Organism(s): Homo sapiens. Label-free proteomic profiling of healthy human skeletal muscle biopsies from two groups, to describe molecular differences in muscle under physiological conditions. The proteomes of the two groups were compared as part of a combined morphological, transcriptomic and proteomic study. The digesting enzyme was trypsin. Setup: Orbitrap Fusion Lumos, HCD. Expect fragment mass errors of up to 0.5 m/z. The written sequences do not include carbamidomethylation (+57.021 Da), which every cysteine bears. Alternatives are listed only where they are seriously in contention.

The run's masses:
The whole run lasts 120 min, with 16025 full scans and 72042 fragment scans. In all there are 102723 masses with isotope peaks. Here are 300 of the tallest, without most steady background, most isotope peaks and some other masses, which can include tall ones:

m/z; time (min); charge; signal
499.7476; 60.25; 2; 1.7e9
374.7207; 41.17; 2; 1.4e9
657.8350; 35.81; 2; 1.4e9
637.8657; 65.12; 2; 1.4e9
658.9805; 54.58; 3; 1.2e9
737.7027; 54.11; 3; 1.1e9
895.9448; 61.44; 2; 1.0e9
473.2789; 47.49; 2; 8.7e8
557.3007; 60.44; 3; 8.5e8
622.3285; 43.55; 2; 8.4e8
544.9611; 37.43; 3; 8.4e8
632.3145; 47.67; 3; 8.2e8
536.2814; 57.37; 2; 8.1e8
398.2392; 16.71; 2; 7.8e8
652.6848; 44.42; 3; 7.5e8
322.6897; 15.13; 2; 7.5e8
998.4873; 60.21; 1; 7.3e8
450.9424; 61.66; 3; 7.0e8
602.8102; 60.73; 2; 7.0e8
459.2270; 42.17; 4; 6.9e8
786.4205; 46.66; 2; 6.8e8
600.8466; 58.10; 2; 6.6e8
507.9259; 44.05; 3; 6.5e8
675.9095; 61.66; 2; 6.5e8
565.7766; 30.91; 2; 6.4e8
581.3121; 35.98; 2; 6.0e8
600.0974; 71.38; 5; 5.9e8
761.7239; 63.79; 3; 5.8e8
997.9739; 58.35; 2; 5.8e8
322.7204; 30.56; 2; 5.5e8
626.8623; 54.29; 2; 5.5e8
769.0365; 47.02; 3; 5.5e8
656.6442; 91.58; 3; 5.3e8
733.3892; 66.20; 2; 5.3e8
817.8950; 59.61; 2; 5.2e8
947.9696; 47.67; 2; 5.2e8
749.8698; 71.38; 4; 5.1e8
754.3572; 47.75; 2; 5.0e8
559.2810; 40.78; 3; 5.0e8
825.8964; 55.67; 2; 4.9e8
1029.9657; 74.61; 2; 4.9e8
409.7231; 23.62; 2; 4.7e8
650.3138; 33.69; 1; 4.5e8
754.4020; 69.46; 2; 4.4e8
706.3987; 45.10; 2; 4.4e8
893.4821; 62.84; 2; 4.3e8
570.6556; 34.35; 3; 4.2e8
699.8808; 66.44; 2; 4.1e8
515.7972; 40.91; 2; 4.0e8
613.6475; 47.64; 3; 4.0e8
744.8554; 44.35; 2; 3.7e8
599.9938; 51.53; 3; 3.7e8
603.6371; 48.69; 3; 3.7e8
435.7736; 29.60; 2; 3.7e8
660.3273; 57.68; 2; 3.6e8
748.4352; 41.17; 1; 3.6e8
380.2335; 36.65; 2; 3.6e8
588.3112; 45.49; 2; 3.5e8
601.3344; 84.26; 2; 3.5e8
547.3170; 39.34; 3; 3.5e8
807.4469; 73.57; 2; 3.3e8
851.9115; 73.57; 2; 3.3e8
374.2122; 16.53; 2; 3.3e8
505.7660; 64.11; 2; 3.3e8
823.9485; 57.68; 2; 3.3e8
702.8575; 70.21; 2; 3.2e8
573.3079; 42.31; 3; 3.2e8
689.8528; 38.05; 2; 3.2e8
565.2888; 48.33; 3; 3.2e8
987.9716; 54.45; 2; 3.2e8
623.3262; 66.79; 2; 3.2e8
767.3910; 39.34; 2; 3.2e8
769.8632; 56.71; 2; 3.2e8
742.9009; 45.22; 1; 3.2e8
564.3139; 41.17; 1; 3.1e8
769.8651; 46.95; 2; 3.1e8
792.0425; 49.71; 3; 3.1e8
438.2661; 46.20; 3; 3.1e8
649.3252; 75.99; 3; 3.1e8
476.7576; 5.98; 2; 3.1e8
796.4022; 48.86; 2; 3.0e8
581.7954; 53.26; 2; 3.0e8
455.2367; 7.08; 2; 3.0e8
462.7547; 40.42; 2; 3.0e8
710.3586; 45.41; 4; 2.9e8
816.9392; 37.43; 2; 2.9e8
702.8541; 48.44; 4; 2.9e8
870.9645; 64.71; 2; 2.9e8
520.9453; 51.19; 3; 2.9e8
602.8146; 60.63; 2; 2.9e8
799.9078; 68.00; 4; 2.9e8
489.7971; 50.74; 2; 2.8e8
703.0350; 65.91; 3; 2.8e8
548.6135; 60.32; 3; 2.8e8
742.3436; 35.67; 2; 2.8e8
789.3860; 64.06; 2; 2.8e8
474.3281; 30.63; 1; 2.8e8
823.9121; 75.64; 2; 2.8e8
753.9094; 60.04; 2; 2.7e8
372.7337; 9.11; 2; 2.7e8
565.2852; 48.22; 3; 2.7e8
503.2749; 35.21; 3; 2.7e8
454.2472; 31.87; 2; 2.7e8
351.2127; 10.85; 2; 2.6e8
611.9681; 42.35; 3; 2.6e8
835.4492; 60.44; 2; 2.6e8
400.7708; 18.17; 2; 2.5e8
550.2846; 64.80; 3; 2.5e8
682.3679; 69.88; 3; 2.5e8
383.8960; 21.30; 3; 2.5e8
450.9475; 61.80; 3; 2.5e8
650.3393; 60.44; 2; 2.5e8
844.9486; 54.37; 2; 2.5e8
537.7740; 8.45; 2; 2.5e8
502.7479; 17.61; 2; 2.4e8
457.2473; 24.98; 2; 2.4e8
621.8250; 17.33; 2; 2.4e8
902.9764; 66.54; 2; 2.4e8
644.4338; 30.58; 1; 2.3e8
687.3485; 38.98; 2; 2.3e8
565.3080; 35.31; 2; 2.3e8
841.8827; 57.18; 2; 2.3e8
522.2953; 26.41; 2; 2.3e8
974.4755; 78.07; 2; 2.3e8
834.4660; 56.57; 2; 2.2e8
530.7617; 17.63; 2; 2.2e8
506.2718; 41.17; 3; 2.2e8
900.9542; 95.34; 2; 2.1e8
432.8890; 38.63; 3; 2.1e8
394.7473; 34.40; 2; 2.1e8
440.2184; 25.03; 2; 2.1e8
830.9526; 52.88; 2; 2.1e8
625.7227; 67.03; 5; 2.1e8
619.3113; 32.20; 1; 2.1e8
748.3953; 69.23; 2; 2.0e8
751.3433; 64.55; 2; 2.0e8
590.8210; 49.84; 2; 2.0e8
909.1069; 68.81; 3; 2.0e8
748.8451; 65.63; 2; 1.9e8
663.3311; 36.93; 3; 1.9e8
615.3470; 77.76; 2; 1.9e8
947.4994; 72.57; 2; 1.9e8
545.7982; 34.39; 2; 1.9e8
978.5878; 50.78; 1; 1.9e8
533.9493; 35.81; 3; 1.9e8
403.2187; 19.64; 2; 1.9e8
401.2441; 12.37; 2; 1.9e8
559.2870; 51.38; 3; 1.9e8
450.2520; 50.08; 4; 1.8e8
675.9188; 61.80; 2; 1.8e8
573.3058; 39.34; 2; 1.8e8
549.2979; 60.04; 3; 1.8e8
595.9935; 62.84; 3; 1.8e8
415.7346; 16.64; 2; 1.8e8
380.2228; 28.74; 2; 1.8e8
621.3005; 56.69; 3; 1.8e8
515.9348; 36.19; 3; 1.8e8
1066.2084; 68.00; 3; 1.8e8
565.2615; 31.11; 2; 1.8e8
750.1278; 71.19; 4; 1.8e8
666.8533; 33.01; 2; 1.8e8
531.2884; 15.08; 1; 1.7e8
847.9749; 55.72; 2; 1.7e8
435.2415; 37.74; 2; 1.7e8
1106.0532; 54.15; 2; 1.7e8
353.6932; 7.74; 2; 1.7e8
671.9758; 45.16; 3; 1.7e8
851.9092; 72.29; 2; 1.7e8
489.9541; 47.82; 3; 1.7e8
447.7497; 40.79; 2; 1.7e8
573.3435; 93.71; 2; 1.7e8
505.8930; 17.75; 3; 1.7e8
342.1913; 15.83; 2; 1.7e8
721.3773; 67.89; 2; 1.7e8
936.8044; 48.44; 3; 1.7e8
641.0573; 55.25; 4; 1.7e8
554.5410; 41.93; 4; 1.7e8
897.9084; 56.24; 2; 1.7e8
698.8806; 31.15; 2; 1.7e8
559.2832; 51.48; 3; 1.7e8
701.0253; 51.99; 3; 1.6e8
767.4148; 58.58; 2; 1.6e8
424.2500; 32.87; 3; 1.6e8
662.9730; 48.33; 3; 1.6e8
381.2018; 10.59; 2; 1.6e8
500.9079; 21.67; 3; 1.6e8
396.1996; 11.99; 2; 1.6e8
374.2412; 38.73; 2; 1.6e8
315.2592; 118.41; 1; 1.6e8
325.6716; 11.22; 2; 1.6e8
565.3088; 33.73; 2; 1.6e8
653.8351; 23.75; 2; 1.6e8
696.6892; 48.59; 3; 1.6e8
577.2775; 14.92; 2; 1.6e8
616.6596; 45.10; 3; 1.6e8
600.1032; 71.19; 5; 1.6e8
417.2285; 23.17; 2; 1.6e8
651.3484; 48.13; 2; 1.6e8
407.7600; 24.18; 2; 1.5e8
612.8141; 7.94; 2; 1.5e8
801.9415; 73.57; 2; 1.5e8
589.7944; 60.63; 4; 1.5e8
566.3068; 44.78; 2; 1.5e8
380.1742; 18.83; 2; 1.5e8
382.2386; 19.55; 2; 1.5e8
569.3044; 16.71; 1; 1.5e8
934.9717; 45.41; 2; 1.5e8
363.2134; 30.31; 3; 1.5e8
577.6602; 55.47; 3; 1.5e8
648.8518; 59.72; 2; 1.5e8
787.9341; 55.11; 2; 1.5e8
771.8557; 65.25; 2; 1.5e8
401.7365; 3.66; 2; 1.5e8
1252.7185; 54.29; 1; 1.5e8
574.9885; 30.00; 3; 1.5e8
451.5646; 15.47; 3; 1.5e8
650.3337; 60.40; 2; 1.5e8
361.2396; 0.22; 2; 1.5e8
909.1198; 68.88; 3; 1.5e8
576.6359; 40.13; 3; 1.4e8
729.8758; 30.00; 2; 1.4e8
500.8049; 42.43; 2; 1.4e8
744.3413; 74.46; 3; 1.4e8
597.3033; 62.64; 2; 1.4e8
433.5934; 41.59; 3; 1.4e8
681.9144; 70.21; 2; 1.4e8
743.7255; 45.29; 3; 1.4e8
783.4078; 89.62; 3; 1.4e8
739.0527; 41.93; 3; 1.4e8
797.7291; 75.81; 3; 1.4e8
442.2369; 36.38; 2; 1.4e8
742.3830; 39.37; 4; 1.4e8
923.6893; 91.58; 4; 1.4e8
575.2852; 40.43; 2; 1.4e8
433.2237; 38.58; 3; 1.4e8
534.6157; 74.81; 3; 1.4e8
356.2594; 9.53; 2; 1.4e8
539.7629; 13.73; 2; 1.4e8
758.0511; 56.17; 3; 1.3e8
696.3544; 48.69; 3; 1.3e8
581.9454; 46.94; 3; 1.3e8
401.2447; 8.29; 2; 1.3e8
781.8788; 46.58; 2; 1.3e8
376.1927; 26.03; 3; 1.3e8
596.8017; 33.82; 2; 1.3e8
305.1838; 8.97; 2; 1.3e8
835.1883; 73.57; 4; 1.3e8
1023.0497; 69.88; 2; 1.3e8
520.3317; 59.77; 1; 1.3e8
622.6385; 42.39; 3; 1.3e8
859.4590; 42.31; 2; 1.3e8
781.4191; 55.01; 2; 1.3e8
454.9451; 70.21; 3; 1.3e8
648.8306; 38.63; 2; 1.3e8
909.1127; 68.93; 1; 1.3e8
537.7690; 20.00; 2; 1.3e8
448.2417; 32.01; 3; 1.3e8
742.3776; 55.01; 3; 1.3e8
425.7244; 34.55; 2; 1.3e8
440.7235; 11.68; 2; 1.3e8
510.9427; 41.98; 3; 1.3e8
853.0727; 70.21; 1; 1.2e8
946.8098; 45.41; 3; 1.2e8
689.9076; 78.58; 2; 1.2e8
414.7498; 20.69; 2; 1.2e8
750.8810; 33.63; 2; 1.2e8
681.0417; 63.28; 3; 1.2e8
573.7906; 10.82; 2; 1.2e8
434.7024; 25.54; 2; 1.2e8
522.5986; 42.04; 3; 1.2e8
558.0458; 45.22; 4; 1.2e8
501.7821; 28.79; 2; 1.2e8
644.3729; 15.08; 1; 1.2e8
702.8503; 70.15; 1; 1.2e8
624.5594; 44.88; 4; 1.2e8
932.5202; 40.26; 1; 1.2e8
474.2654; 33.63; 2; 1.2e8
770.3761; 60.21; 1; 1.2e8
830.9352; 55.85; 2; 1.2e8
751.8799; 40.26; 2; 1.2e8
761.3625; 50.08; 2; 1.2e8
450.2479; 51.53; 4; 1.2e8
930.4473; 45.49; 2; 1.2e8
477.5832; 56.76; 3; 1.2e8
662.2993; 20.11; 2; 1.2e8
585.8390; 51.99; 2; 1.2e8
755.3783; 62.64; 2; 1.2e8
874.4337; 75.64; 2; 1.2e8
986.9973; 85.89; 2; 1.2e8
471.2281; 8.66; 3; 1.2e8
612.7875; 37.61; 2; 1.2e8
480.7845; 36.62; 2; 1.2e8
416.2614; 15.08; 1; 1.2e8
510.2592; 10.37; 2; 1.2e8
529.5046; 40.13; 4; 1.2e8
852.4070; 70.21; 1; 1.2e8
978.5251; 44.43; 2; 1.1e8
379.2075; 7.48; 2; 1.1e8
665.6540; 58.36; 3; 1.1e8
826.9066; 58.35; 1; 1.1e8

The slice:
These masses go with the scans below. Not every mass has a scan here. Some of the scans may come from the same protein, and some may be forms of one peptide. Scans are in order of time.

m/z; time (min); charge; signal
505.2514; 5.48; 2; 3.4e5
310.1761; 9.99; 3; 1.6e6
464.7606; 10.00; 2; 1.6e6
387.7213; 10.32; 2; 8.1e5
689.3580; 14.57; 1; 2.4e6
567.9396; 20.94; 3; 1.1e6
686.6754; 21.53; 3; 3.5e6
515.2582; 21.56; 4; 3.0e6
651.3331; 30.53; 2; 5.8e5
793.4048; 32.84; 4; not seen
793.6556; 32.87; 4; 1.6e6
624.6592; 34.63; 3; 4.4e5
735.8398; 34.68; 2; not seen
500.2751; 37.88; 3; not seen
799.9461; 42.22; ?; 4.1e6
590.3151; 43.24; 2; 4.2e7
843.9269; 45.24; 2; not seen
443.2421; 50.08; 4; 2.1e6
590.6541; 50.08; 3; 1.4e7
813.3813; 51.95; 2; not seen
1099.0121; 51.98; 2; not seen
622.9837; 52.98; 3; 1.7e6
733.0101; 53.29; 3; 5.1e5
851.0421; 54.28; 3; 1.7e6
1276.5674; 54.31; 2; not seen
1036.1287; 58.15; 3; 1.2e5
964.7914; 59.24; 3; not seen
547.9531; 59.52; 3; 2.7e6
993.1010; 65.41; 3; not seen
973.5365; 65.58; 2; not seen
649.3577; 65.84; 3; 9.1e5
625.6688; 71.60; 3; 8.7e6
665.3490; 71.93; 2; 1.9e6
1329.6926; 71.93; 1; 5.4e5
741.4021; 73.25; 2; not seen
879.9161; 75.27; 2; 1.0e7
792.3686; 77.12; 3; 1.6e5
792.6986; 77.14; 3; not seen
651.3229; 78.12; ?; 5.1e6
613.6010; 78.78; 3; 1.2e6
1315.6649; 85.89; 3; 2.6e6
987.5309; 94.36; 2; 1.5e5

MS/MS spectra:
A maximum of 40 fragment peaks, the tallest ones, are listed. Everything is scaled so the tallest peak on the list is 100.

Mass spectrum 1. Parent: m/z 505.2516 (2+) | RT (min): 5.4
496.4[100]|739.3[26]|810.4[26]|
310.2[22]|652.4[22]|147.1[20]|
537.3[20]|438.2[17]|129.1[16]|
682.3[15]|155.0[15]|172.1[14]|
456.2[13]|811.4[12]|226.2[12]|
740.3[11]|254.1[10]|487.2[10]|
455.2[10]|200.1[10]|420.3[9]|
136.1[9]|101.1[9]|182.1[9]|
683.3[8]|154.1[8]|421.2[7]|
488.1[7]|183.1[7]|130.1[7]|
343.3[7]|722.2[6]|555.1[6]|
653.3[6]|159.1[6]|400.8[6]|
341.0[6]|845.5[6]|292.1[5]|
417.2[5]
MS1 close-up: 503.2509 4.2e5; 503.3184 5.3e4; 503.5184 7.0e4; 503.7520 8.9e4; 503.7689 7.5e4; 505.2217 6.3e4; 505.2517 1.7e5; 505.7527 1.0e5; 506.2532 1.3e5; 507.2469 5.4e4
Peptide matches:
1. QAASDVQYK (secure)
From: Nebulin (NEB, P20929)
Annotation:
496.4: precursor-H2O++
739.3: y6
810.4: y7
310.2: y2
652.4: y5
147.1: y1
537.3: y4
438.2: y3
129.1: y1-H2O
682.3: b7-H2O
172.1: a2
456.2: b5-NH3
811.4: y7 13C
740.3: y6 13C
254.1: b3-NH3
455.2: b5-H2O
200.1: b2
136.1: imm Y
101.1: a1
182.1: b2-H2O
555.1: b6-NH3
653.3: y5 13C
341.0: b4-NH3
845.5: b8-H2O
292.1: y2-H2O

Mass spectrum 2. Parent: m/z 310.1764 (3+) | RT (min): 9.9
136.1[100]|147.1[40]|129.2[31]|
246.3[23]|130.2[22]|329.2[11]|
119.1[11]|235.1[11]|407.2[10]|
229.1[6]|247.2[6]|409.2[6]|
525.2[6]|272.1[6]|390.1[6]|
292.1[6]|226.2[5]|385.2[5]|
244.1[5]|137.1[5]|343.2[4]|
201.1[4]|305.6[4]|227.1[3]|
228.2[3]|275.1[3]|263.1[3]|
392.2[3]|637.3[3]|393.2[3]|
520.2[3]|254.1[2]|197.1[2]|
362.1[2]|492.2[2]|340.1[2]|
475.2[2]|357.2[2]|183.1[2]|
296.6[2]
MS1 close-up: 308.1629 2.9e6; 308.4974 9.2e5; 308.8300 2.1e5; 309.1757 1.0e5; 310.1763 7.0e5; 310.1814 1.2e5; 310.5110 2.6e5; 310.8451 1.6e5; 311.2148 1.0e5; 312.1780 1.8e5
Peptide matches:
1. YKDLYVK (secure)
From: Nebulin (NEB, P20929)
Annotation:
136.1: imm Y
147.1: y1
129.2: y1-H2O
246.3: y2
407.2: b3
229.1: y2-NH3
409.2: y3
390.1: b3-NH3
292.1: b2
275.1: b2-NH3
637.3: y5
520.2: b4

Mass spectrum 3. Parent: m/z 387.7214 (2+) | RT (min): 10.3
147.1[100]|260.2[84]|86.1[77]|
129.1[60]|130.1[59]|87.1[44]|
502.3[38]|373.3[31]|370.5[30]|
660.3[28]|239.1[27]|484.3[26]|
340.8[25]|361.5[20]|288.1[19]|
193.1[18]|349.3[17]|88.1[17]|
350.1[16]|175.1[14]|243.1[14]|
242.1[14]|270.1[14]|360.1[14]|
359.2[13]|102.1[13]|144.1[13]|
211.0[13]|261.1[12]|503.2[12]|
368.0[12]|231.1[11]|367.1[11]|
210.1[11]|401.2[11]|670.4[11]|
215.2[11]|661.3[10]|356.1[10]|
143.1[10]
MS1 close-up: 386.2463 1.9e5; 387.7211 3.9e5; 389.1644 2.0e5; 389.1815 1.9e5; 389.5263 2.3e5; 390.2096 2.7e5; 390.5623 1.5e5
Peptide matches:
1. NGTEILK (probable)
2. ETGQVLK (outside chance)
Different peptides fit this precursor.
Annotation (top candidate):
147.1: y1
260.2: y2
86.1: imm L/I
129.1: y1-H2O
502.3: y4
373.3: y3
660.3: y6
484.3: y4-H2O
144.1: a2
503.2: y4 13C
661.3: y6 13C

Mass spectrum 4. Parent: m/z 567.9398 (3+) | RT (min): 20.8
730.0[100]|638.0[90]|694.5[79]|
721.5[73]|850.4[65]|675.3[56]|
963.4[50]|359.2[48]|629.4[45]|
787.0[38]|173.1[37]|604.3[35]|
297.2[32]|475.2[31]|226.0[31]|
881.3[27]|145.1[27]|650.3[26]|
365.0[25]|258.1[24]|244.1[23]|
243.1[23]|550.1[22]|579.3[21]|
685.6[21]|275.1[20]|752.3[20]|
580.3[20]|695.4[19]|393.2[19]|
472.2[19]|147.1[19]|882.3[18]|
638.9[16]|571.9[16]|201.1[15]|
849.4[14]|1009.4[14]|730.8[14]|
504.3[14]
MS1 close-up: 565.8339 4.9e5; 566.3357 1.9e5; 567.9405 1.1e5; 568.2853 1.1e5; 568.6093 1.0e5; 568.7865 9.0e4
Peptide matches:
1. ENALDRAEQAEAEQK (secure)
From: Tropomyosin alpha-3 chain (TPM3, P06753)
Annotation:
730.0: y13++
638.0: y11++
694.5: y12++
675.3: y6
787.0: y14++
604.3: y5
297.2: b3-H2O
475.2: y4
226.0: b2-H2O
881.3: b8-H2O
650.3: b12++
258.1: y2-NH3
244.1: b2
550.1: b10++
275.1: y2
752.3: b7-H2O
393.2: y7-H2O++
147.1: y1
882.3: b8-H2O 13C
1009.4: b9-H2O

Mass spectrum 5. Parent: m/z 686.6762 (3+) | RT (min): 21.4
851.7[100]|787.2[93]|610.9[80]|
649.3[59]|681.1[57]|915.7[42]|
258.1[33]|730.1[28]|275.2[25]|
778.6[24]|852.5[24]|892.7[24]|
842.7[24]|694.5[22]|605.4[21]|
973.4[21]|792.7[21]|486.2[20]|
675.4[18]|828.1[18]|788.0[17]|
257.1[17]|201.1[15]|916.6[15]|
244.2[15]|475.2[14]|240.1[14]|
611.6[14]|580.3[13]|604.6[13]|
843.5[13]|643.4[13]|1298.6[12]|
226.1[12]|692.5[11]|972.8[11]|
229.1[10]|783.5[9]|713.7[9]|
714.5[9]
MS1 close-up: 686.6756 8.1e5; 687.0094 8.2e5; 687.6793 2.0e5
Compared with scan 4, this peptide measures about 356.21 Da heavier. The peaks in common include scan 4's y2, y4, y6, y12++, y13++ and y14++. Shifted by that mass, divided by the ion's charge: that scan's b12++ to 828.1 (b15++ here).
Peptide matches:
1. LDKENALDRAEQAEAEQK (secure)
From: Tropomyosin alpha-3 chain (TPM3, P06753)
Annotation:
851.7: y15++
787.2: y14++
610.9: y16+++
649.3: y17+++
915.7: y16++
258.1: y2-NH3
730.1: y13++
275.2: y2
892.7: b16++
694.5: y12++
973.4: y17++
792.7: b14++
486.2: b4
675.4: y6
828.1: b15++
257.1: y2-H2O
201.1: a2
475.2: y4
580.3: y10++
692.5: b12++
229.1: b2
783.5: b14-H2O++

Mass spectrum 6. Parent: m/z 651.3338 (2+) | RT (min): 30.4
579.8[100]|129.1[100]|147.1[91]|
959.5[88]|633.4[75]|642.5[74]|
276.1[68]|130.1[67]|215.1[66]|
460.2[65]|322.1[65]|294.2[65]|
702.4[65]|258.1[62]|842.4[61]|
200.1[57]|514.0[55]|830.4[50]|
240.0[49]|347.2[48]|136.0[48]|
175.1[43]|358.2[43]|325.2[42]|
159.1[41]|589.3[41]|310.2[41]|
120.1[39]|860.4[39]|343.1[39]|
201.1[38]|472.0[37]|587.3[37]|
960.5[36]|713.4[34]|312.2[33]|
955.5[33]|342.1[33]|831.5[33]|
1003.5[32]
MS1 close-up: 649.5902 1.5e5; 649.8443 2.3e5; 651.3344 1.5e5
Peptide matches:
1. (fo)-DAQEKLELAEK (probable)
From: Tropomyosin alpha-3 chain (TPM3, P06753) (or a close relative)
Annotation:
579.8: y10++
129.1: y1-H2O
147.1: y1
959.5: y8
642.5: precursor-H2O++
276.1: y2
215.1: b2
460.2: y4
702.4: y6
842.4: b7
830.4: y7
347.2: y3
325.2: b3-H2O
589.3: y5
343.1: b3
960.5: y8 13C
713.4: b6
955.5: b8
831.5: y7 13C

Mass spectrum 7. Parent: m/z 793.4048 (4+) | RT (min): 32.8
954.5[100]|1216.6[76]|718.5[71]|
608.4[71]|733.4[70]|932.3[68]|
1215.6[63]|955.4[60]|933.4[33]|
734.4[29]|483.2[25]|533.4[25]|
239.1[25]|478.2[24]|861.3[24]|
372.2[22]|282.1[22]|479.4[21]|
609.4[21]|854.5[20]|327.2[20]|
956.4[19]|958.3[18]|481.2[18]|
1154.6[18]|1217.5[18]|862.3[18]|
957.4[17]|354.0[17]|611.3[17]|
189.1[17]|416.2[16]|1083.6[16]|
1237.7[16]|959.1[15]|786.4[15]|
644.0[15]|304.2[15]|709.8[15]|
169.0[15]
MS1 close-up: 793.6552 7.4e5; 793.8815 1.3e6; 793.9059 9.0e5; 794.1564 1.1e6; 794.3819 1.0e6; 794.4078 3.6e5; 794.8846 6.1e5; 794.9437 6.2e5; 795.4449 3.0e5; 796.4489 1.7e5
Peptide matches:
1. TSDYEQSETSKPALAQPALAQPASAKPVER (uncertain)
From: Nebulin (NEB, P20929), if the peptide is right
Annotation:
954.5: y9
955.4: y9 13C
483.2: y4-NH3
958.3: y19++
611.3: y5-NH3
189.1: b2
786.4: y7
304.2: y2 or b3

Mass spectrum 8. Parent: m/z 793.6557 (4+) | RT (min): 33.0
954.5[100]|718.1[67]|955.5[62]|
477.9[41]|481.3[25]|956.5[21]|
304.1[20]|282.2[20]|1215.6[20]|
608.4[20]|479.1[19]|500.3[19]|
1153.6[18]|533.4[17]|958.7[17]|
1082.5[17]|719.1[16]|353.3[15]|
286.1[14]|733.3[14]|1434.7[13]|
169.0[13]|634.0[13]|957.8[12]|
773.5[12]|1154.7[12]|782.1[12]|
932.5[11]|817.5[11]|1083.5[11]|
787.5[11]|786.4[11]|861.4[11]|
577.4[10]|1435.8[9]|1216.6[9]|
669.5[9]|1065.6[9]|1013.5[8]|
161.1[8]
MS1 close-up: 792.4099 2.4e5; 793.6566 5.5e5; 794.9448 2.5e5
Peptide matches:
1. TSDYEQSETSKPALAQPALAQPASAKPVER isolated at M+1 (probable)
From: Nebulin (NEB, P20929)
Annotation:
954.5: y9
718.1: y14++
955.5: y9 13C
477.9: y9++
304.1: b3 or y2
500.3: y4
1153.6: y11
1082.5: y10
286.1: b3-H2O or y2-H2O
1434.7: y14
634.0: y12++
957.8: y19++
1154.7: y11 13C
782.1: y15++
817.5: y16++
1083.5: y10 13C
787.5: y23+++
786.4: y7
1435.8: y14 13C
669.5: y13++
1065.6: y21++
161.1: a2

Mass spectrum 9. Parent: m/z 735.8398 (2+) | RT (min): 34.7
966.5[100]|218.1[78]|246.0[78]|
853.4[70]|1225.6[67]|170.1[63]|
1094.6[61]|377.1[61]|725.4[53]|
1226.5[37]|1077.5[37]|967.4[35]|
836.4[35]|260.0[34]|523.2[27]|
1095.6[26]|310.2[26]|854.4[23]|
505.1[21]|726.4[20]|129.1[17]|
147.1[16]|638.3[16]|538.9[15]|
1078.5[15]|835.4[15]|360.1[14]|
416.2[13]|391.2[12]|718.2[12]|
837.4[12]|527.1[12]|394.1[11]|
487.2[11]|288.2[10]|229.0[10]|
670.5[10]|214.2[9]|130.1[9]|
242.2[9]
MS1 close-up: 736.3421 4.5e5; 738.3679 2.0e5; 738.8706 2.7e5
Peptide matches:
1. NMMQIQSDNVYK (secure)
From: Nebulin (NEB, P20929)
Annotation:
966.5: y8
218.1: a2
246.0: b2
853.4: y7
1225.6: y10
1094.6: y9
377.1: b3
725.4: y6
1226.5: y10 13C
1077.5: y9-NH3
967.4: y8 13C
836.4: y7-NH3
523.2: y4
1095.6: y9 13C
310.2: y2
854.4: y7 13C
505.1: b4
726.4: y6 13C
129.1: y1-H2O
147.1: y1
638.3: y5
538.9: y9-H2O++
1078.5: y9-NH3 13C
835.4: y7-H2O
360.1: b3-NH3
391.2: y3-H2O
837.4: y7-NH3 13C
487.2: b4-H2O
229.0: b2-NH3

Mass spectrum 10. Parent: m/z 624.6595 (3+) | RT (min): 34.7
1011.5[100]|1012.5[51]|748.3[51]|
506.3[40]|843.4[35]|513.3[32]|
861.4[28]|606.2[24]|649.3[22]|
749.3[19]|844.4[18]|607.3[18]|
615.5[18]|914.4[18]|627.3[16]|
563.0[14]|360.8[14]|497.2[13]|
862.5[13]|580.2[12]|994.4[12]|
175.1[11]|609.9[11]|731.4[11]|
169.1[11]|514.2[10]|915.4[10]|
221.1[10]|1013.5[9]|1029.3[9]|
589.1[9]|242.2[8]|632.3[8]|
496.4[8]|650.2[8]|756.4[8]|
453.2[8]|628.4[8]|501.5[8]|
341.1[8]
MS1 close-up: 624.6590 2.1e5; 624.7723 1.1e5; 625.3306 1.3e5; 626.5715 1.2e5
Peptide matches:
1. GKADYNVLPASENPQLR (secure)
From: Nebulin (NEB, P20929)
Annotation:
1011.5: y9
1012.5: y9 13C
748.3: b7
506.3: y9++
843.4: y7
513.3: y4
861.4: b8
649.3: b6
749.3: b7 13C
844.4: y7 13C
914.4: y8
627.3: y5
563.0: y10++
497.2: y9-H2O++
862.5: b8 13C
994.4: y9-NH3
175.1: y1
731.4: b7-NH3
169.1: b2-NH3
514.2: y4 13C
915.4: y8 13C
632.3: b6-NH3
650.2: b6 13C
756.4: y6
628.4: y5 13C

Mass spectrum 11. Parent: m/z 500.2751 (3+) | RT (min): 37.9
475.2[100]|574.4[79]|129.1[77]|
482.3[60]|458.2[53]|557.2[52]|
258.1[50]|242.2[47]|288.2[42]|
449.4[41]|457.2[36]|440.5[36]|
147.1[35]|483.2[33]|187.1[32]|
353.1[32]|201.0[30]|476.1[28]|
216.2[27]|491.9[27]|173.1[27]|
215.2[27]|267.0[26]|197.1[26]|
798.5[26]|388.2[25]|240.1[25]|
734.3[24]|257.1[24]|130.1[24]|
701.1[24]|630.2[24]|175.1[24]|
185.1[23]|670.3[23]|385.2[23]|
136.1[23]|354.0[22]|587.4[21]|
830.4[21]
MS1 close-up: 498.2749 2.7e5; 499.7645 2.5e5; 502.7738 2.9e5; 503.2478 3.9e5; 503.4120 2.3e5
Peptide matches:
1. SKQLEDE(-h2o)LVSLQK (uncertain)
2. SKQLED(-h2o)ELVSLQK (outside chance)
3. SKQLE(-h2o)DELVSLQK (outside chance)
Same sequence; the site is what is uncertain.
From: Tropomyosin alpha-1 chain (TPM1, P09493), if the peptide is right
Annotation (top candidate):
475.2: y4
574.4: y5
129.1: y1-H2O
457.2: b4 or y8++
147.1: y1
476.1: y4 13C
216.2: b2
798.5: y7
388.2: y3
257.1: y2-H2O

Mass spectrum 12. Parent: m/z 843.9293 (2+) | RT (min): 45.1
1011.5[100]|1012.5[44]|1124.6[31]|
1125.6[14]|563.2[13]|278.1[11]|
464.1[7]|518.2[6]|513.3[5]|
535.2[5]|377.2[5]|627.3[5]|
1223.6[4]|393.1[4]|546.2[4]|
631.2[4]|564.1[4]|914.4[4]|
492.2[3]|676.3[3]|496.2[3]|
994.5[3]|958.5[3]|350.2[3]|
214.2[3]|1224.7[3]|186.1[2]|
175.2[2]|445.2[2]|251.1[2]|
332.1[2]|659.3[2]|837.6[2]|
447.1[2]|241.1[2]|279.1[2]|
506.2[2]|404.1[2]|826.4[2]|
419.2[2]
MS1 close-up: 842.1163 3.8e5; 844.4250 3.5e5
Relative to scan 10, the neutral mass is about 185.11 Da lighter. The peaks in common include scan 10's y1, y4, y5, y9 and y9++. Moved by the same mass: scan 10's b6 to 464.1 (b4 here), b7 to 563.2 (b5 here), b8 to 676.3 (b6 here).
Peptide matches:
1. ADYNVLPASENPQLR (secure)
From: Nebulin (NEB, P20929)
Annotation:
1011.5: y9
1012.5: y9 13C
1124.6: y10
1125.6: y10 13C
563.2: b5
464.1: b4
513.3: y4
535.2: a5
627.3: y5
1223.6: y11
546.2: b5-NH3
564.1: b5 13C
676.3: b6
496.2: y4-NH3
994.5: y9-NH3
350.2: b3
1224.7: y11 13C
175.2: y1
332.1: b3-H2O
659.3: b6-NH3
447.1: b4-NH3
506.2: y9++

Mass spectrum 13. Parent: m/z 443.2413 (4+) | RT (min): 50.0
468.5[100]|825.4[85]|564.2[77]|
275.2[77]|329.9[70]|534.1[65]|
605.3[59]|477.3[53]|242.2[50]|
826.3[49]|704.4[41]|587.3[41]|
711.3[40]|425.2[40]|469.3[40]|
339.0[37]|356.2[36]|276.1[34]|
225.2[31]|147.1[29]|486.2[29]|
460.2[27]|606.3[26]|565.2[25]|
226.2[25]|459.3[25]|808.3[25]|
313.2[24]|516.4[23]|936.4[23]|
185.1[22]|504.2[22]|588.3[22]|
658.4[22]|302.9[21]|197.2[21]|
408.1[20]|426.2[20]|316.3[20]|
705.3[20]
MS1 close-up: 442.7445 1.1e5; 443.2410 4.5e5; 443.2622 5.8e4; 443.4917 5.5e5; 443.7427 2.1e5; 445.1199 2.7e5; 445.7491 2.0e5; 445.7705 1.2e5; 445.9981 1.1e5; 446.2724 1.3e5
Peptide matches:
1. FKLDTVLQNFSSDKK (secure)
From: Nebulin (NEB, P20929)
Annotation:
825.4: y7
564.2: y5
275.2: y2
534.1: y9++
605.3: b5
477.3: y4 or y8++
826.3: y7 13C
704.4: b6
587.3: b5-H2O
711.3: y6
356.2: y9+++ or y6++
147.1: y1
486.2: b4-H2O
460.2: y4-NH3
606.3: b5 13C
565.2: y5 13C
459.3: y4-H2O
808.3: y7-NH3
936.4: y8-NH3
504.2: b4
705.3: b6 13C

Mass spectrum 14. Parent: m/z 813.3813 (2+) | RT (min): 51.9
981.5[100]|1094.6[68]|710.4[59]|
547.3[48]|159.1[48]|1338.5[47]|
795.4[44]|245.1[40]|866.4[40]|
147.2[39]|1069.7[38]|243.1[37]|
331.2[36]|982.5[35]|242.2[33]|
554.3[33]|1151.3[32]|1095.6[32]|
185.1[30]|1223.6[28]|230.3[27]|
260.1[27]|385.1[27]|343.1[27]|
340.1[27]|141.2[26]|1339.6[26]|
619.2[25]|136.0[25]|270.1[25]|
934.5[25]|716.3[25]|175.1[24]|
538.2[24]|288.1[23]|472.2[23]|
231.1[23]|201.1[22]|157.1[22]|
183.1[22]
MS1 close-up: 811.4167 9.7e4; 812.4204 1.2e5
Peptide matches:
1. GTEDELDK(fo)YSEALK (probable)
From: Tropomyosin alpha-3 chain (TPM3, P06753) (or a close relative)
Annotation:
981.5: y8
1094.6: y9
710.4: y6
547.3: y5
159.1: b2
1338.5: y11
866.4: y7
147.2: y1
243.1: y2-NH3
331.2: y3
982.5: y8 13C
242.2: y2-H2O
1095.6: y9 13C
1223.6: y10
260.1: a3 or y2
385.1: b4-H2O
1339.6: y11 13C
136.0: imm Y
270.1: b3-H2O
288.1: b3

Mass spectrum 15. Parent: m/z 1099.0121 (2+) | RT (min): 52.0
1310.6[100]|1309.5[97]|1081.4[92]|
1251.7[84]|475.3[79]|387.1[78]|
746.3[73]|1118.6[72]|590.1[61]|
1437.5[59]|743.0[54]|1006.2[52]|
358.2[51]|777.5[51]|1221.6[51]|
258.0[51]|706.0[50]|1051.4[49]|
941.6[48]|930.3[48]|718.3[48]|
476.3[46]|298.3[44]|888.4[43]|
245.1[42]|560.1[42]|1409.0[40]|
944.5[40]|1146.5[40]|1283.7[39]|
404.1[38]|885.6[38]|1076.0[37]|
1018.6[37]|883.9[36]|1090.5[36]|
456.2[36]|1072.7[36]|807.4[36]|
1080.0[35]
Peptide matches:
1. (fo)-GTEDELDKYSEALKDAQEK (uncertain)
2. GTEDELDKYSEALK(fo)DAQEK (outside chance)
3. GT(fo)EDELDKYSEALKDAQEK (outside chance)
Same sequence; the site is what is uncertain.
From: Tropomyosin alpha-3 chain (TPM3, P06753) (or a close relative), if the peptide is right
Annotation (top candidate):
475.3: y4
1118.6: y10
590.1: y5
1006.2: y17++
941.6: y16++
718.3: y6
560.1: b5
404.1: y3
883.9: y15++

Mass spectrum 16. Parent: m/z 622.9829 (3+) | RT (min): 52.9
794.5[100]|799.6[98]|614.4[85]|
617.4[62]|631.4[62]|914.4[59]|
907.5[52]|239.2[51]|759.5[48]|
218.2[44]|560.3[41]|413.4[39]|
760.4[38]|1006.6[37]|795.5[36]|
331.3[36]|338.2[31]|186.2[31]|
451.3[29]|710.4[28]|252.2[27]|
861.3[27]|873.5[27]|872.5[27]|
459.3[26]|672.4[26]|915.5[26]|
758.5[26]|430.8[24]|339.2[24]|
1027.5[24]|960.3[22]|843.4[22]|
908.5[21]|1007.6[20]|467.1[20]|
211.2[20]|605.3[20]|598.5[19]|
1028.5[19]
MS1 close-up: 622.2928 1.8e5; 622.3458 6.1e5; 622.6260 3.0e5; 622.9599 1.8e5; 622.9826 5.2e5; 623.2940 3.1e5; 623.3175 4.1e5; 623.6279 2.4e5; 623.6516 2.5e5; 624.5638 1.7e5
Peptide matches:
1. (fo)-LKGTEDELDKYSEALK (outside chance)
From: Tropomyosin alpha-3 chain (TPM3, P06753) (or a close relative), if the peptide is right
Annotation:
799.6: y14++
617.4: precursor-H2O+++
914.4: b8
331.3: y3
710.4: y6
252.2: b2-H2O
861.3: b15++
672.4: b6
915.5: b8 13C
598.5: y10++

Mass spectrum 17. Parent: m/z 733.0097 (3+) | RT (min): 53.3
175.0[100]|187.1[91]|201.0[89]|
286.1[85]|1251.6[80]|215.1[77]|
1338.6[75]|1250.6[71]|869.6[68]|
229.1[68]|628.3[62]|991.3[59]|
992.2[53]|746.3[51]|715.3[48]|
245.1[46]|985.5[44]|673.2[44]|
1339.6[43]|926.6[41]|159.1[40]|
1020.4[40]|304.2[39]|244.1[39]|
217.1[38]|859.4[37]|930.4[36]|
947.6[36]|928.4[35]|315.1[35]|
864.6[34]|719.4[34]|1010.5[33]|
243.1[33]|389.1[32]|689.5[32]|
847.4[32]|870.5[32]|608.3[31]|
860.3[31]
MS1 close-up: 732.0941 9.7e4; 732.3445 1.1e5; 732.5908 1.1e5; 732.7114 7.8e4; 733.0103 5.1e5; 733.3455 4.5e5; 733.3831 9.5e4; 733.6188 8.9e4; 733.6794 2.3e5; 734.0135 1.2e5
Peptide matches: unassigned

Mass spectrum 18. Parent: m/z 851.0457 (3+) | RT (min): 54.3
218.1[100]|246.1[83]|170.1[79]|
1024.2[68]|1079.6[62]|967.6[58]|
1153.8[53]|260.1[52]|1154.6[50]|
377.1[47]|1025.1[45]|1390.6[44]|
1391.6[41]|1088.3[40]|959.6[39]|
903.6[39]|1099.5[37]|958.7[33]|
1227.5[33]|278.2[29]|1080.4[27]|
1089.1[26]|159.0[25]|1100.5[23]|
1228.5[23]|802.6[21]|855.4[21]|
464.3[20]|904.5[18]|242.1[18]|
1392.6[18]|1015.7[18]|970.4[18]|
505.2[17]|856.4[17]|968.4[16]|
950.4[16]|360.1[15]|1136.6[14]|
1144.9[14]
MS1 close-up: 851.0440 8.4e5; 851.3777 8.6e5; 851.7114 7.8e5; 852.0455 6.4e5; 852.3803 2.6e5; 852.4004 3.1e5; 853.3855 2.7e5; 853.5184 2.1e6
Compared with scan 9, the neutral mass is about 1080.45 Da heavier. Recurring here: scan 9's b2, b3 and b4. Moved by the same mass: scan 9's y1 to 1227.5 (y9 here), y2 to 1390.6 (y10 here).
Peptide matches:
1. NMMQIQSDNVYKEDYNNWMK (probable)
From: Nebulin (NEB, P20929)
Annotation:
218.1: a2
246.1: b2
1024.2: y16++
967.6: y15++
1153.8: y18++
260.1: y2-H2O
377.1: b3
1390.6: y10
1391.6: y10 13C
1088.3: y17++
903.6: y14++
1099.5: y8
1227.5: y9
278.2: y2
159.0: imm W
1100.5: y8 13C
1228.5: y9 13C
802.6: y12++
855.4: y6
464.3: y3
970.4: y7
505.2: b4
360.1: b3-NH3
1144.9: y18-NH3++ or y18-H2O++

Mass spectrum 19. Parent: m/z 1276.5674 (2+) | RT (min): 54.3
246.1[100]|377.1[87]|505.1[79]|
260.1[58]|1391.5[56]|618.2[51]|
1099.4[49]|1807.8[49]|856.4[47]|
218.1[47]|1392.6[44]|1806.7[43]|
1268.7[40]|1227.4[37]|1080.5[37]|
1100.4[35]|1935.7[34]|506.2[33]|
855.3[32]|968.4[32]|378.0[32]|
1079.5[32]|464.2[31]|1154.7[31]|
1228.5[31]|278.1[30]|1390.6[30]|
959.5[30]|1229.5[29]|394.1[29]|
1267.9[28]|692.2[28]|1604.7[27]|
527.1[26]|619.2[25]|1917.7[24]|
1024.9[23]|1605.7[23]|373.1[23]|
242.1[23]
Peptide matches:
1. NMMQIQSDN(deam)VYKEDYNNWMK (uncertain)
2. NMMQIQSDNVYKEDYNN(deam)WMK (outside chance)
3. NMMQIQSDNVYKEDYN(deam)NWMK (outside chance)
From: Nebulin (NEB, P20929)
Annotation (top candidate):
246.1: b2
377.1: b3
505.1: b4
260.1: y2-H2O
618.2: b5
1099.4: y8
1807.8: y14 13C
218.1: a2
1806.7: y14
1227.4: y9
1100.4: y8 13C
506.2: b4 13C
855.3: y6
968.4: y15++
378.0: b3 13C
464.2: y3
1228.5: y9 13C
278.1: y2
1390.6: y10
692.2: y5
1604.7: y12
619.2: b5 13C
1917.7: y15-NH3
1024.9: y16++
1605.7: y12 13C

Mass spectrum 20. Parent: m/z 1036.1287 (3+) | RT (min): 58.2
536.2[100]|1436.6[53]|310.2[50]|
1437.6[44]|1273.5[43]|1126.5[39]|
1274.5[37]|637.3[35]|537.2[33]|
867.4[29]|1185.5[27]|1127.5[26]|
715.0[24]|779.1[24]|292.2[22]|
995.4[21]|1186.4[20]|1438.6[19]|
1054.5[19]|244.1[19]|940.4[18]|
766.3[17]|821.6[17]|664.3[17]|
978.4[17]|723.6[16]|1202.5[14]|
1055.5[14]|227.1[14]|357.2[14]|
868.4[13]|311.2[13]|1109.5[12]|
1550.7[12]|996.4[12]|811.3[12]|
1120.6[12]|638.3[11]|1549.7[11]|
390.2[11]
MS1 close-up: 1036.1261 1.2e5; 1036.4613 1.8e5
Peptide matches:
1. KYQEDFEN(deam)MKDQIYFMQTETPEYK (uncertain)
2. KYQEDFENMKDQ(deam)IYFMQTETPEYK (outside chance)
3. KYQEDFENMKDQIYFMQTETPEYK isolated at M+1 (outside chance)
4. KYQEDFENMKDQIYFMQ(deam)TETPEYK (outside chance)
From: Nebulin (NEB, P20929)
Annotation (top candidate):
536.2: y4
1436.6: y11
310.2: y2
1437.6: y11 13C
1273.5: y10
1126.5: y9
1274.5: y10 13C
637.3: y5
537.2: y4 13C
867.4: y7
1127.5: y9 13C
292.2: b2
995.4: y8
940.4: b7
664.3: b5
978.4: y8-NH3
868.4: y7 13C
1109.5: y9-NH3
1550.7: y12 13C
996.4: y8 13C
811.3: b6
1120.6: b17++
638.3: y5 13C
1549.7: y12

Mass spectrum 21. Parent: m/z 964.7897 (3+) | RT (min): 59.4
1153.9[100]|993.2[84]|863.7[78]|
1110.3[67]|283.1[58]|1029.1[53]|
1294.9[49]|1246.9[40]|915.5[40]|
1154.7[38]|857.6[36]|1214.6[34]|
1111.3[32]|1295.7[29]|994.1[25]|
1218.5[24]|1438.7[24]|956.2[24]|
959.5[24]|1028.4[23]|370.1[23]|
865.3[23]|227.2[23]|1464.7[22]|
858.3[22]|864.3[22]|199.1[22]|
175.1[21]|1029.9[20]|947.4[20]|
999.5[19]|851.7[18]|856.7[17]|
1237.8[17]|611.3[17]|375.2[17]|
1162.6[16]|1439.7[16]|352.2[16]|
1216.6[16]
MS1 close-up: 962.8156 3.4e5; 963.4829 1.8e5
Peptide matches:
1. (fo)-FEPGQSYAGVVQYSHSQMQEHVSLR (uncertain)
From: Collagen alpha-1(VI) chain (COL6A1, P12109), if the peptide is right
Annotation:
1153.9: y20++
993.2: y17++
863.7: y23+++
1110.3: y19++
1294.9: y23++
1214.6: y10
1438.7: y12
1028.4: y18++
865.3: y14++
175.1: y1
947.4: b17++ or b9-H2O
999.5: y8
856.7: y14-H2O++
611.3: y5
375.2: y3
1439.7: y12 13C

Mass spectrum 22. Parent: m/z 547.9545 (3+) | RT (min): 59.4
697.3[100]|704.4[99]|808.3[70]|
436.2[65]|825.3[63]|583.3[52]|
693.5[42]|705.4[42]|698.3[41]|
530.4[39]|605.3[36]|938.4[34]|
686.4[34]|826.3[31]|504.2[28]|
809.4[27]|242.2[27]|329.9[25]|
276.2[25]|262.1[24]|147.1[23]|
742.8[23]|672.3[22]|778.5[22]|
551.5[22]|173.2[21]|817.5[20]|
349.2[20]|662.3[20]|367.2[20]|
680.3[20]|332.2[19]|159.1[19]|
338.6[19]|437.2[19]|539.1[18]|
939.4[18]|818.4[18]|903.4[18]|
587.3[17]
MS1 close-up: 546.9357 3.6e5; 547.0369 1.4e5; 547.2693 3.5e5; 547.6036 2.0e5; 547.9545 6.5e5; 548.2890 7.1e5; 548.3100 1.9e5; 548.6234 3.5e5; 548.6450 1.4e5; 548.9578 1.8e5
Against scan 13, this peptide measures about 128.09 Da lighter. Shared peaks include scan 13's b4, b5, b6 and y1. Moved by the same mass: that scan's y5 to 436.2 (y4 here), y6 to 583.3 (y5 here), y7 to 697.3 (y6 here).
Peptide matches:
1. FKLDTVLQNFSSDK (secure)
From: Nebulin (NEB, P20929)
Annotation:
697.3: y6
704.4: b6
436.2: y4
825.3: y7
583.3: y5
705.4: b6 13C
698.3: y6 13C
530.4: b9++
605.3: b5
938.4: y8
686.4: b6-H2O
826.3: y7 13C
504.2: b4
276.2: b2
262.1: y2
147.1: y1
817.5: b7
349.2: y3
680.3: y6-NH3
332.2: y3-NH3
437.2: y4 13C
939.4: y8 13C
587.3: b5-H2O

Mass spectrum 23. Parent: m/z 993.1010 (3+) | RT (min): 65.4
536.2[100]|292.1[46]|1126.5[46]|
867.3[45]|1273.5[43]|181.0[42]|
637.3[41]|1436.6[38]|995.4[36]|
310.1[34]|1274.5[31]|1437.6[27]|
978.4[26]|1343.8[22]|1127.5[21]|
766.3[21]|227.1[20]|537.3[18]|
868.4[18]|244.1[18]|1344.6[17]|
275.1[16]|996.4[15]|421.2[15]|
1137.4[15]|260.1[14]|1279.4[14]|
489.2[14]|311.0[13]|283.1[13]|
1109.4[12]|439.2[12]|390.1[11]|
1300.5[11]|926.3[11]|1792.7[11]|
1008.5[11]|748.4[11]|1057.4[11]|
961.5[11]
Peptide matches:
1. YQEDFENMKDQIYFMQTETPEYK (secure)
From: Nebulin (NEB, P20929)
Annotation:
536.2: y4
292.1: b2
1126.5: y9
867.3: y7
1273.5: y10
637.3: y5
1436.6: y11
995.4: y8
310.1: y2
1274.5: y10 13C
1437.6: y11 13C
978.4: y8-NH3
1343.8: y21++
1127.5: y9 13C
766.3: y6
537.3: y4 13C
868.4: y7 13C
275.1: b2-NH3
996.4: y8 13C
421.2: b3 or y3-H2O
1279.4: y20++
1109.4: y9-NH3
439.2: y3
1300.5: b10
926.3: b7
1792.7: y14
1057.4: b8

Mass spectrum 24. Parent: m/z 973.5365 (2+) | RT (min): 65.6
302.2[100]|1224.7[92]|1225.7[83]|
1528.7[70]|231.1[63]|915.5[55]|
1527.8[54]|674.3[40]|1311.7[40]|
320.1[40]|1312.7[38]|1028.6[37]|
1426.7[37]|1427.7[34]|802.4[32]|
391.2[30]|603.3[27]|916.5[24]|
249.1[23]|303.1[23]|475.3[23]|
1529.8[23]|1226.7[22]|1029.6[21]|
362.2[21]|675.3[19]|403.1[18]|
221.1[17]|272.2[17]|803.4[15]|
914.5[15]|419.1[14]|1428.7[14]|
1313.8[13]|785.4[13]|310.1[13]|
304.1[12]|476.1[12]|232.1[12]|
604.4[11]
Peptide matches:
1. FTAVTDSPVLLQAQLNTK (secure)
From: Nebulin (NEB, P20929)
Annotation:
302.2: b3-H2O
1224.7: y11
1225.7: y11 13C
231.1: b2-H2O
915.5: y8
1527.8: y14
674.3: y6
1311.7: y12
320.1: b3
1312.7: y12 13C
1028.6: y9
1426.7: y13
1427.7: y13 13C
802.4: y7
391.2: a4
603.3: y5
916.5: y8 13C
249.1: b2
475.3: y4
1029.6: y9 13C
362.2: y3
675.3: y6 13C
221.1: a2
803.4: y7 13C
419.1: b4
785.4: y7-NH3
604.4: y5 13C

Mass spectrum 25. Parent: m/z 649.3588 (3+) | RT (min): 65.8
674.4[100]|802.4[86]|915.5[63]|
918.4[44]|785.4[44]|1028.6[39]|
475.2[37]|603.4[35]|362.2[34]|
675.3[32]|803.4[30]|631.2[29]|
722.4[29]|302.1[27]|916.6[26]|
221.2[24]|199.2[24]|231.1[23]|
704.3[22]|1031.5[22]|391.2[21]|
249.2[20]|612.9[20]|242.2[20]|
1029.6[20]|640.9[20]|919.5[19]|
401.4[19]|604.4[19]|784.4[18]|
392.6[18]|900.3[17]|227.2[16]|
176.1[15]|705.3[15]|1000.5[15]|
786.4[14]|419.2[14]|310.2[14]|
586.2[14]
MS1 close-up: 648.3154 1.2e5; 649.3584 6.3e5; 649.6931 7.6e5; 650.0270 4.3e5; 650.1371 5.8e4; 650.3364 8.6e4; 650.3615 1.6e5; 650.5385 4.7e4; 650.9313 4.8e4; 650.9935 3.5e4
Same neutral mass as scan 24, in a different charge state and at about the same time. Shared peaks include scan 24's b4, y3, y4, y5, y6, y7, y8 and y9.
Peptide matches:
1. FTAVTDSPVLLQAQLNTK (secure)
From: Nebulin (NEB, P20929)
Annotation:
674.4: y6
802.4: y7
915.5: y8
918.4: b9
1028.6: y9
475.2: y4
603.4: y5
362.2: y3
675.3: y6 13C
803.4: y7 13C
722.4: b7
302.1: b3-H2O or y5++
916.6: y8 13C
221.2: a2
231.1: b2-H2O or y2-NH3
704.3: b7-H2O
1031.5: b10
391.2: a4
249.2: b2
612.9: y11++
1029.6: y9 13C
919.5: b9 13C
419.2: b4

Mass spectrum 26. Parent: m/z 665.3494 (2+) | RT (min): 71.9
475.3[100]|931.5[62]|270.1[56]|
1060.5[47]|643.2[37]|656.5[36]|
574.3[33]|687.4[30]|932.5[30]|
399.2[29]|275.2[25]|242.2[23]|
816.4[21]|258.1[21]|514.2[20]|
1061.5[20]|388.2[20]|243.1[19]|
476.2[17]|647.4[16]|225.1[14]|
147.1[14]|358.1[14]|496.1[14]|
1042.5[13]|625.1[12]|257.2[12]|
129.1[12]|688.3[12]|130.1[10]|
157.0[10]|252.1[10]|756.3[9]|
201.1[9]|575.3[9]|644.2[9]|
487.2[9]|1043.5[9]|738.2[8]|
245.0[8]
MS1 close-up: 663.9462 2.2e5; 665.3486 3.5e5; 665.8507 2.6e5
Peptide matches:
1. (fo)-QLEDELVSLQK (probable)
From: Tropomyosin alpha-1 chain (TPM1, P09493)
Annotation:
475.3: y4
931.5: y8
270.1: b2
1060.5: y9
643.2: b5
656.5: precursor-H2O++
574.3: y5
687.4: y6
932.5: y8 13C
399.2: b3
275.2: y2
242.2: a2
816.4: y7
258.1: y2-NH3
514.2: b4
1061.5: y9 13C
388.2: y3
476.2: y4 13C
147.1: y1
496.1: b4-H2O
1042.5: y9-H2O
625.1: b5-H2O
257.2: y2-H2O
129.1: y1-H2O or a1
688.3: y6 13C
157.0: b1
252.1: b2-H2O
756.3: b6
575.3: y5 13C
644.2: b5 13C
738.2: b6-H2O

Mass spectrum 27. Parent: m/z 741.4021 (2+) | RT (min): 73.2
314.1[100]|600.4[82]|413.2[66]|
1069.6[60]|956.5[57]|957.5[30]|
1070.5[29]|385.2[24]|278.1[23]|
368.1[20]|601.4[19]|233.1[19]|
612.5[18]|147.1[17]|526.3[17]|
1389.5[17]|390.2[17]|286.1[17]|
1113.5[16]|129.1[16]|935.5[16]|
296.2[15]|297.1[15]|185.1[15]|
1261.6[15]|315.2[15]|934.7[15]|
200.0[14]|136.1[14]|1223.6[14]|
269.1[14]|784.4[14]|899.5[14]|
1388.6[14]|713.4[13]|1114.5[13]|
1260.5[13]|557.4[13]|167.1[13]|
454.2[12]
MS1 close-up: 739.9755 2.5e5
Peptide matches:
1. (fo)-GNNVLGDAIPITAAK (probable)
From: Nebulin (NEB, P20929)
Annotation:
314.1: b3
600.4: y6
413.2: b4
1069.6: y11
956.5: y10
957.5: y10 13C
1070.5: y11 13C
385.2: a4
601.4: y6 13C
147.1: y1
526.3: b5
390.2: y4
286.1: a3
129.1: y1-H2O
296.2: b3-H2O
200.0: b2
784.4: y8
899.5: y9
713.4: y7

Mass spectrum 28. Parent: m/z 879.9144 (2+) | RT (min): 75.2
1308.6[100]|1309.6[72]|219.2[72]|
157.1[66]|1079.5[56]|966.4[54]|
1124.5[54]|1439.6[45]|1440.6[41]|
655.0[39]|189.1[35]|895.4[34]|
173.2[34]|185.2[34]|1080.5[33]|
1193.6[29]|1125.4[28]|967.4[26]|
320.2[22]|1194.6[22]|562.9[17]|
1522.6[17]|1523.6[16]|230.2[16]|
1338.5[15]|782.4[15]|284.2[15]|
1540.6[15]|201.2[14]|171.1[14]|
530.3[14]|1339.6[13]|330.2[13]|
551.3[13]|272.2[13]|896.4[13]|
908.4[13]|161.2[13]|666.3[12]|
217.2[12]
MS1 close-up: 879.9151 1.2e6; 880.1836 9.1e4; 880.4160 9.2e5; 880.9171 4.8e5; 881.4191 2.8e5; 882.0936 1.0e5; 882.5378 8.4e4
Peptide matches:
1. AISEELDHALNDMTSI (secure)
From: Tropomyosin alpha-3 chain (TPM3, P06753) (or a close relative)
Annotation:
1308.6: b12
1309.6: b12 13C
219.2: y2
157.1: a2
1079.5: b10
966.4: b9
1439.6: b13
1440.6: b13 13C
655.0: b12++
895.4: b8
185.2: b2
1080.5: b10 13C
1193.6: b11
967.4: b9 13C
320.2: y3
1194.6: b11 13C
1522.6: b14-H2O
1523.6: b14-H2O 13C
1540.6: b14
201.2: y2-H2O
530.3: b5
272.2: b3
896.4: b8 13C

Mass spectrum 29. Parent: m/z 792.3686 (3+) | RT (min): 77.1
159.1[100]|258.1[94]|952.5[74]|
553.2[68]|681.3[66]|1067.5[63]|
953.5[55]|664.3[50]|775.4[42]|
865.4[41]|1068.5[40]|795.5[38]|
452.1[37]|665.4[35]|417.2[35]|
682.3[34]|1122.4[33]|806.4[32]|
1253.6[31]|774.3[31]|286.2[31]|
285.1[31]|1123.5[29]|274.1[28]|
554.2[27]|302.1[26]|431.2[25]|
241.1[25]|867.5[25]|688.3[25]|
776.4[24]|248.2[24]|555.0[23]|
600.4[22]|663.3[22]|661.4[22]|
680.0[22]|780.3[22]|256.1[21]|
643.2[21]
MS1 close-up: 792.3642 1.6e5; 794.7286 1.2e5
Peptide matches:
1. WVSTSVESMDWDSAIQTGFTK (probable)
From: Heme-binding protein 2 (HEBP2, Q9Y5Z4)
Annotation:
159.1: imm W
258.1: a2
952.5: y9
553.2: y5
681.3: y6
1067.5: y10
953.5: y9 13C
664.3: y6-NH3
865.4: y8
1068.5: y10 13C
452.1: y4
682.3: y6 13C
1122.4: b10
1253.6: y11
286.2: b2
554.2: y5 13C
248.2: y2
663.3: y6-H2O
643.2: b6-NH3

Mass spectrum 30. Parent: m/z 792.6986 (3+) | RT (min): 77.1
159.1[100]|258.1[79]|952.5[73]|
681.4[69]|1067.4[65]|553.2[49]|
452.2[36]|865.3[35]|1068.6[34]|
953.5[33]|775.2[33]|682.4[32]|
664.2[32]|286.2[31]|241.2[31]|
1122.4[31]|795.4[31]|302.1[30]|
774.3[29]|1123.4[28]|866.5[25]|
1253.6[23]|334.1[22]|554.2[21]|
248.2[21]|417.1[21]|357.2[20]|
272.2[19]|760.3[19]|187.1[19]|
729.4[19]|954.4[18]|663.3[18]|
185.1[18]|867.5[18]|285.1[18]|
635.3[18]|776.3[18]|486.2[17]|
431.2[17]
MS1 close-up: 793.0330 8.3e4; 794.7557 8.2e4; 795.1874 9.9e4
Peptide matches:
1. WVSTSVESMDWDSAIQTGFTK isolated at M+1 (probable)
From: Heme-binding protein 2 (HEBP2, Q9Y5Z4)
Annotation:
159.1: imm W
258.1: a2
952.5: y9
681.4: y6
1067.4: y10
553.2: y5
452.2: y4
865.3: y8
1068.6: y10 13C
953.5: y9 13C
682.4: y6 13C
286.2: b2
1122.4: b10
866.5: y8 13C
1253.6: y11
554.2: y5 13C
248.2: y2
187.1: b3++
663.3: y6-H2O

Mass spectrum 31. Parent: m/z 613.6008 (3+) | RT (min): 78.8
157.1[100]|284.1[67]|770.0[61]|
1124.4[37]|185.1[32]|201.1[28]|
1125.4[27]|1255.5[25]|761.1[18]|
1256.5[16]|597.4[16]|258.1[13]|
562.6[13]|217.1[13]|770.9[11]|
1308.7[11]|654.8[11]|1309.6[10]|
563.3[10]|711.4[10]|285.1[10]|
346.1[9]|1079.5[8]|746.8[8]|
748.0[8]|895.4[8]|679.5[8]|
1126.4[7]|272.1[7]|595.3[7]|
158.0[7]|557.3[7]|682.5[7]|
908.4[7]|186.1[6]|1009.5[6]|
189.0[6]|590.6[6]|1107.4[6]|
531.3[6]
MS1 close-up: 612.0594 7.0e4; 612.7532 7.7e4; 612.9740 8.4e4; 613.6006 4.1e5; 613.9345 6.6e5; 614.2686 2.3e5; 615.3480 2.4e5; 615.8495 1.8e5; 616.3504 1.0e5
Relative to scan 28, this peptide measures about 79.97 Da heavier. Shared peaks include scan 28's b2, b3, b8, b10, b12 and b12++.
Peptide matches:
1. AISEELDHALNDMTS(ph)I (favoured)
2. AISEELDHALNDMT(ph)SI (outside chance)
Same sequence; the site is what is uncertain.
From: Tropomyosin alpha-3 chain (TPM3, P06753) (or a close relative)
Annotation (top candidate):
157.1: a2
185.1: b2
201.1: y2-H3PO4
597.4: b11++
1308.7: b12
654.8: b12++
1079.5: b10
895.4: b8
272.1: b3

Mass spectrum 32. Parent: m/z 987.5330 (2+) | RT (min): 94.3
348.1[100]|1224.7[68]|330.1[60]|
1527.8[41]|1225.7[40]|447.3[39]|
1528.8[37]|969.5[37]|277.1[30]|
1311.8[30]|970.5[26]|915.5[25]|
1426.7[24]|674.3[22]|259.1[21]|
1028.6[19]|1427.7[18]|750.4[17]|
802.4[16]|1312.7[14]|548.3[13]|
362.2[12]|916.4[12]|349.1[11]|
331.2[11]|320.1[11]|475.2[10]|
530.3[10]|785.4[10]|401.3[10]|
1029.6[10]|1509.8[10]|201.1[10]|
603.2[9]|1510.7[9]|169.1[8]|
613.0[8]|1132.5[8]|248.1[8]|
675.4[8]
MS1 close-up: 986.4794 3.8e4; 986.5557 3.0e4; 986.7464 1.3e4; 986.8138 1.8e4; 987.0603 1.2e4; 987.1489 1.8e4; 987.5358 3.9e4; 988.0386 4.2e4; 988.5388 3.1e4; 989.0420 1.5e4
Relative to scan 24, the neutral mass is about 27.99 Da heavier. Shared peaks include scan 24's y6, y7, y8, y9, y11, y12, y13 and y14. Shifted by that mass: scan 24's b2 to 277.1, b3 to 348.1, b4 to 447.3.
Peptide matches:
1. (fo)-FTAVTDSPVLLQAQLNTK (probable)
From: Nebulin (NEB, P20929)
Annotation:
348.1: b3
1224.7: y11
330.1: b3-H2O
1527.8: y14
1225.7: y11 13C
447.3: b4
1528.8: y14 13C
277.1: b2
1311.8: y12
915.5: y8
1426.7: y13
674.3: y6
259.1: b2-H2O
1028.6: y9
1427.7: y13 13C
750.4: b7
802.4: y7
1312.7: y12 13C
548.3: b5
362.2: y3
916.4: y8 13C
320.1: a3
475.2: y4
530.3: b5-H2O
785.4: y7-NH3
1029.6: y9 13C
1509.8: y14-H2O
603.2: y5
613.0: y11++
248.1: y2
675.4: y6 13C

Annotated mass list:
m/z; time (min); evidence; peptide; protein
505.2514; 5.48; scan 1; QAASDVQYK; NEB
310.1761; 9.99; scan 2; YKDLYVK; NEB
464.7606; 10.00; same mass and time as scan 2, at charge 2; YKDLYVK; NEB
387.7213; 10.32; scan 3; NGTEILK; -
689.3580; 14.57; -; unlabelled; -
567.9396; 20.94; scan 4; ENALDRAEQAEAEQK; TPM3
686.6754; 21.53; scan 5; LDKENALDRAEQAEAEQK; TPM3
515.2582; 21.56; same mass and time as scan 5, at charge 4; LDKENALDRAEQAEAEQK; TPM3
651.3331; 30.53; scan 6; (fo)-DAQEKLELAEK; TPM3 (or a close relative)
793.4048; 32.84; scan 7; TSDYEQSETSKPALAQPALAQPASAKPVER (uncertain); NEB, if the peptide is right
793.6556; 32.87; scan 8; TSDYEQSETSKPALAQPALAQPASAKPVER isolated at M+1; NEB
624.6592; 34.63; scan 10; GKADYNVLPASENPQLR; NEB
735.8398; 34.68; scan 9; NMMQIQSDNVYK; NEB
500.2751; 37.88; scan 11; SKQLEDE(-h2o)LVSLQK (only a guess); TPM1, if the peptide is right
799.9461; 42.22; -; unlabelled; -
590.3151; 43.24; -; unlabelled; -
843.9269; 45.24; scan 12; ADYNVLPASENPQLR; NEB
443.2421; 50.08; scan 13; FKLDTVLQNFSSDKK; NEB
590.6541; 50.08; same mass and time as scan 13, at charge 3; FKLDTVLQNFSSDKK; NEB
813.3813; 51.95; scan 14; GTEDELDK(fo)YSEALK; TPM3 (or a close relative)
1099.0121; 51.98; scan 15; (fo)-GTEDELDKYSEALKDAQEK (uncertain); TPM3 (or a close relative), if the peptide is right
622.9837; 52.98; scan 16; (fo)-LKGTEDELDKYSEALK (only a guess); TPM3 (or a close relative), if the peptide is right
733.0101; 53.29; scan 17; unlabelled; -
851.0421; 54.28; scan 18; NMMQIQSDNVYKEDYNNWMK; NEB
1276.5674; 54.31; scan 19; NMMQIQSDN(deam)VYKEDYNNWMK (uncertain); NEB
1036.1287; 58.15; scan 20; KYQEDFEN(deam)MKDQIYFMQTETPEYK (modification uncertain); NEB
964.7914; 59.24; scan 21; (fo)-FEPGQSYAGVVQYSHSQMQEHVSLR (uncertain); COL6A1, if the peptide is right
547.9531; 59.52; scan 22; FKLDTVLQNFSSDK; NEB
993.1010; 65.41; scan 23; YQEDFENMKDQIYFMQTETPEYK; NEB
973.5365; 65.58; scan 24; FTAVTDSPVLLQAQLNTK; NEB
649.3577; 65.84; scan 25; FTAVTDSPVLLQAQLNTK; NEB
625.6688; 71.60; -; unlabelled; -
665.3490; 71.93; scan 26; (fo)-QLEDELVSLQK; TPM1
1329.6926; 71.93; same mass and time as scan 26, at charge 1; (fo)-QLEDELVSLQK; TPM1
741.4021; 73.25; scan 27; (fo)-GNNVLGDAIPITAAK; NEB
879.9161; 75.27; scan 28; AISEELDHALNDMTSI; TPM3 (or a close relative)
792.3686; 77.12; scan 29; WVSTSVESMDWDSAIQTGFTK; HEBP2
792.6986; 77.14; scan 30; WVSTSVESMDWDSAIQTGFTK isolated at M+1; HEBP2
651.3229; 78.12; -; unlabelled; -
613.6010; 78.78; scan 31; AISEELDHALNDMTS(ph)I (site uncertain); TPM3 (or a close relative)
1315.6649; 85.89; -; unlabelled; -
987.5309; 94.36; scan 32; (fo)-FTAVTDSPVLLQAQLNTK; NEB

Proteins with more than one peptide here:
- Scans 1, 2, 8, 9, 10, 12, 13, 18, 19, 20, 22, 23, 24, 25, 27 and 32: 13 peptides of Nebulin (NEB, P20929). These scans cover residues 39-68, 311-334, 357-373, 407-421, 669-675, 749-766, 1081-1089, 1182-1201 and 1307-1321 of its 8525 residues. Scan 7 may belong here too.
- Scans 4, 5, 6, 14, 28 and 31: 5 peptides of Tropomyosin alpha-3 chain (TPM3, P06753). These scans cover residues 14-31, 53-77 and 270-285 of its 285 residues. 3 of the peptides could also come from a close relative. Scans 15 and 16 may belong here too.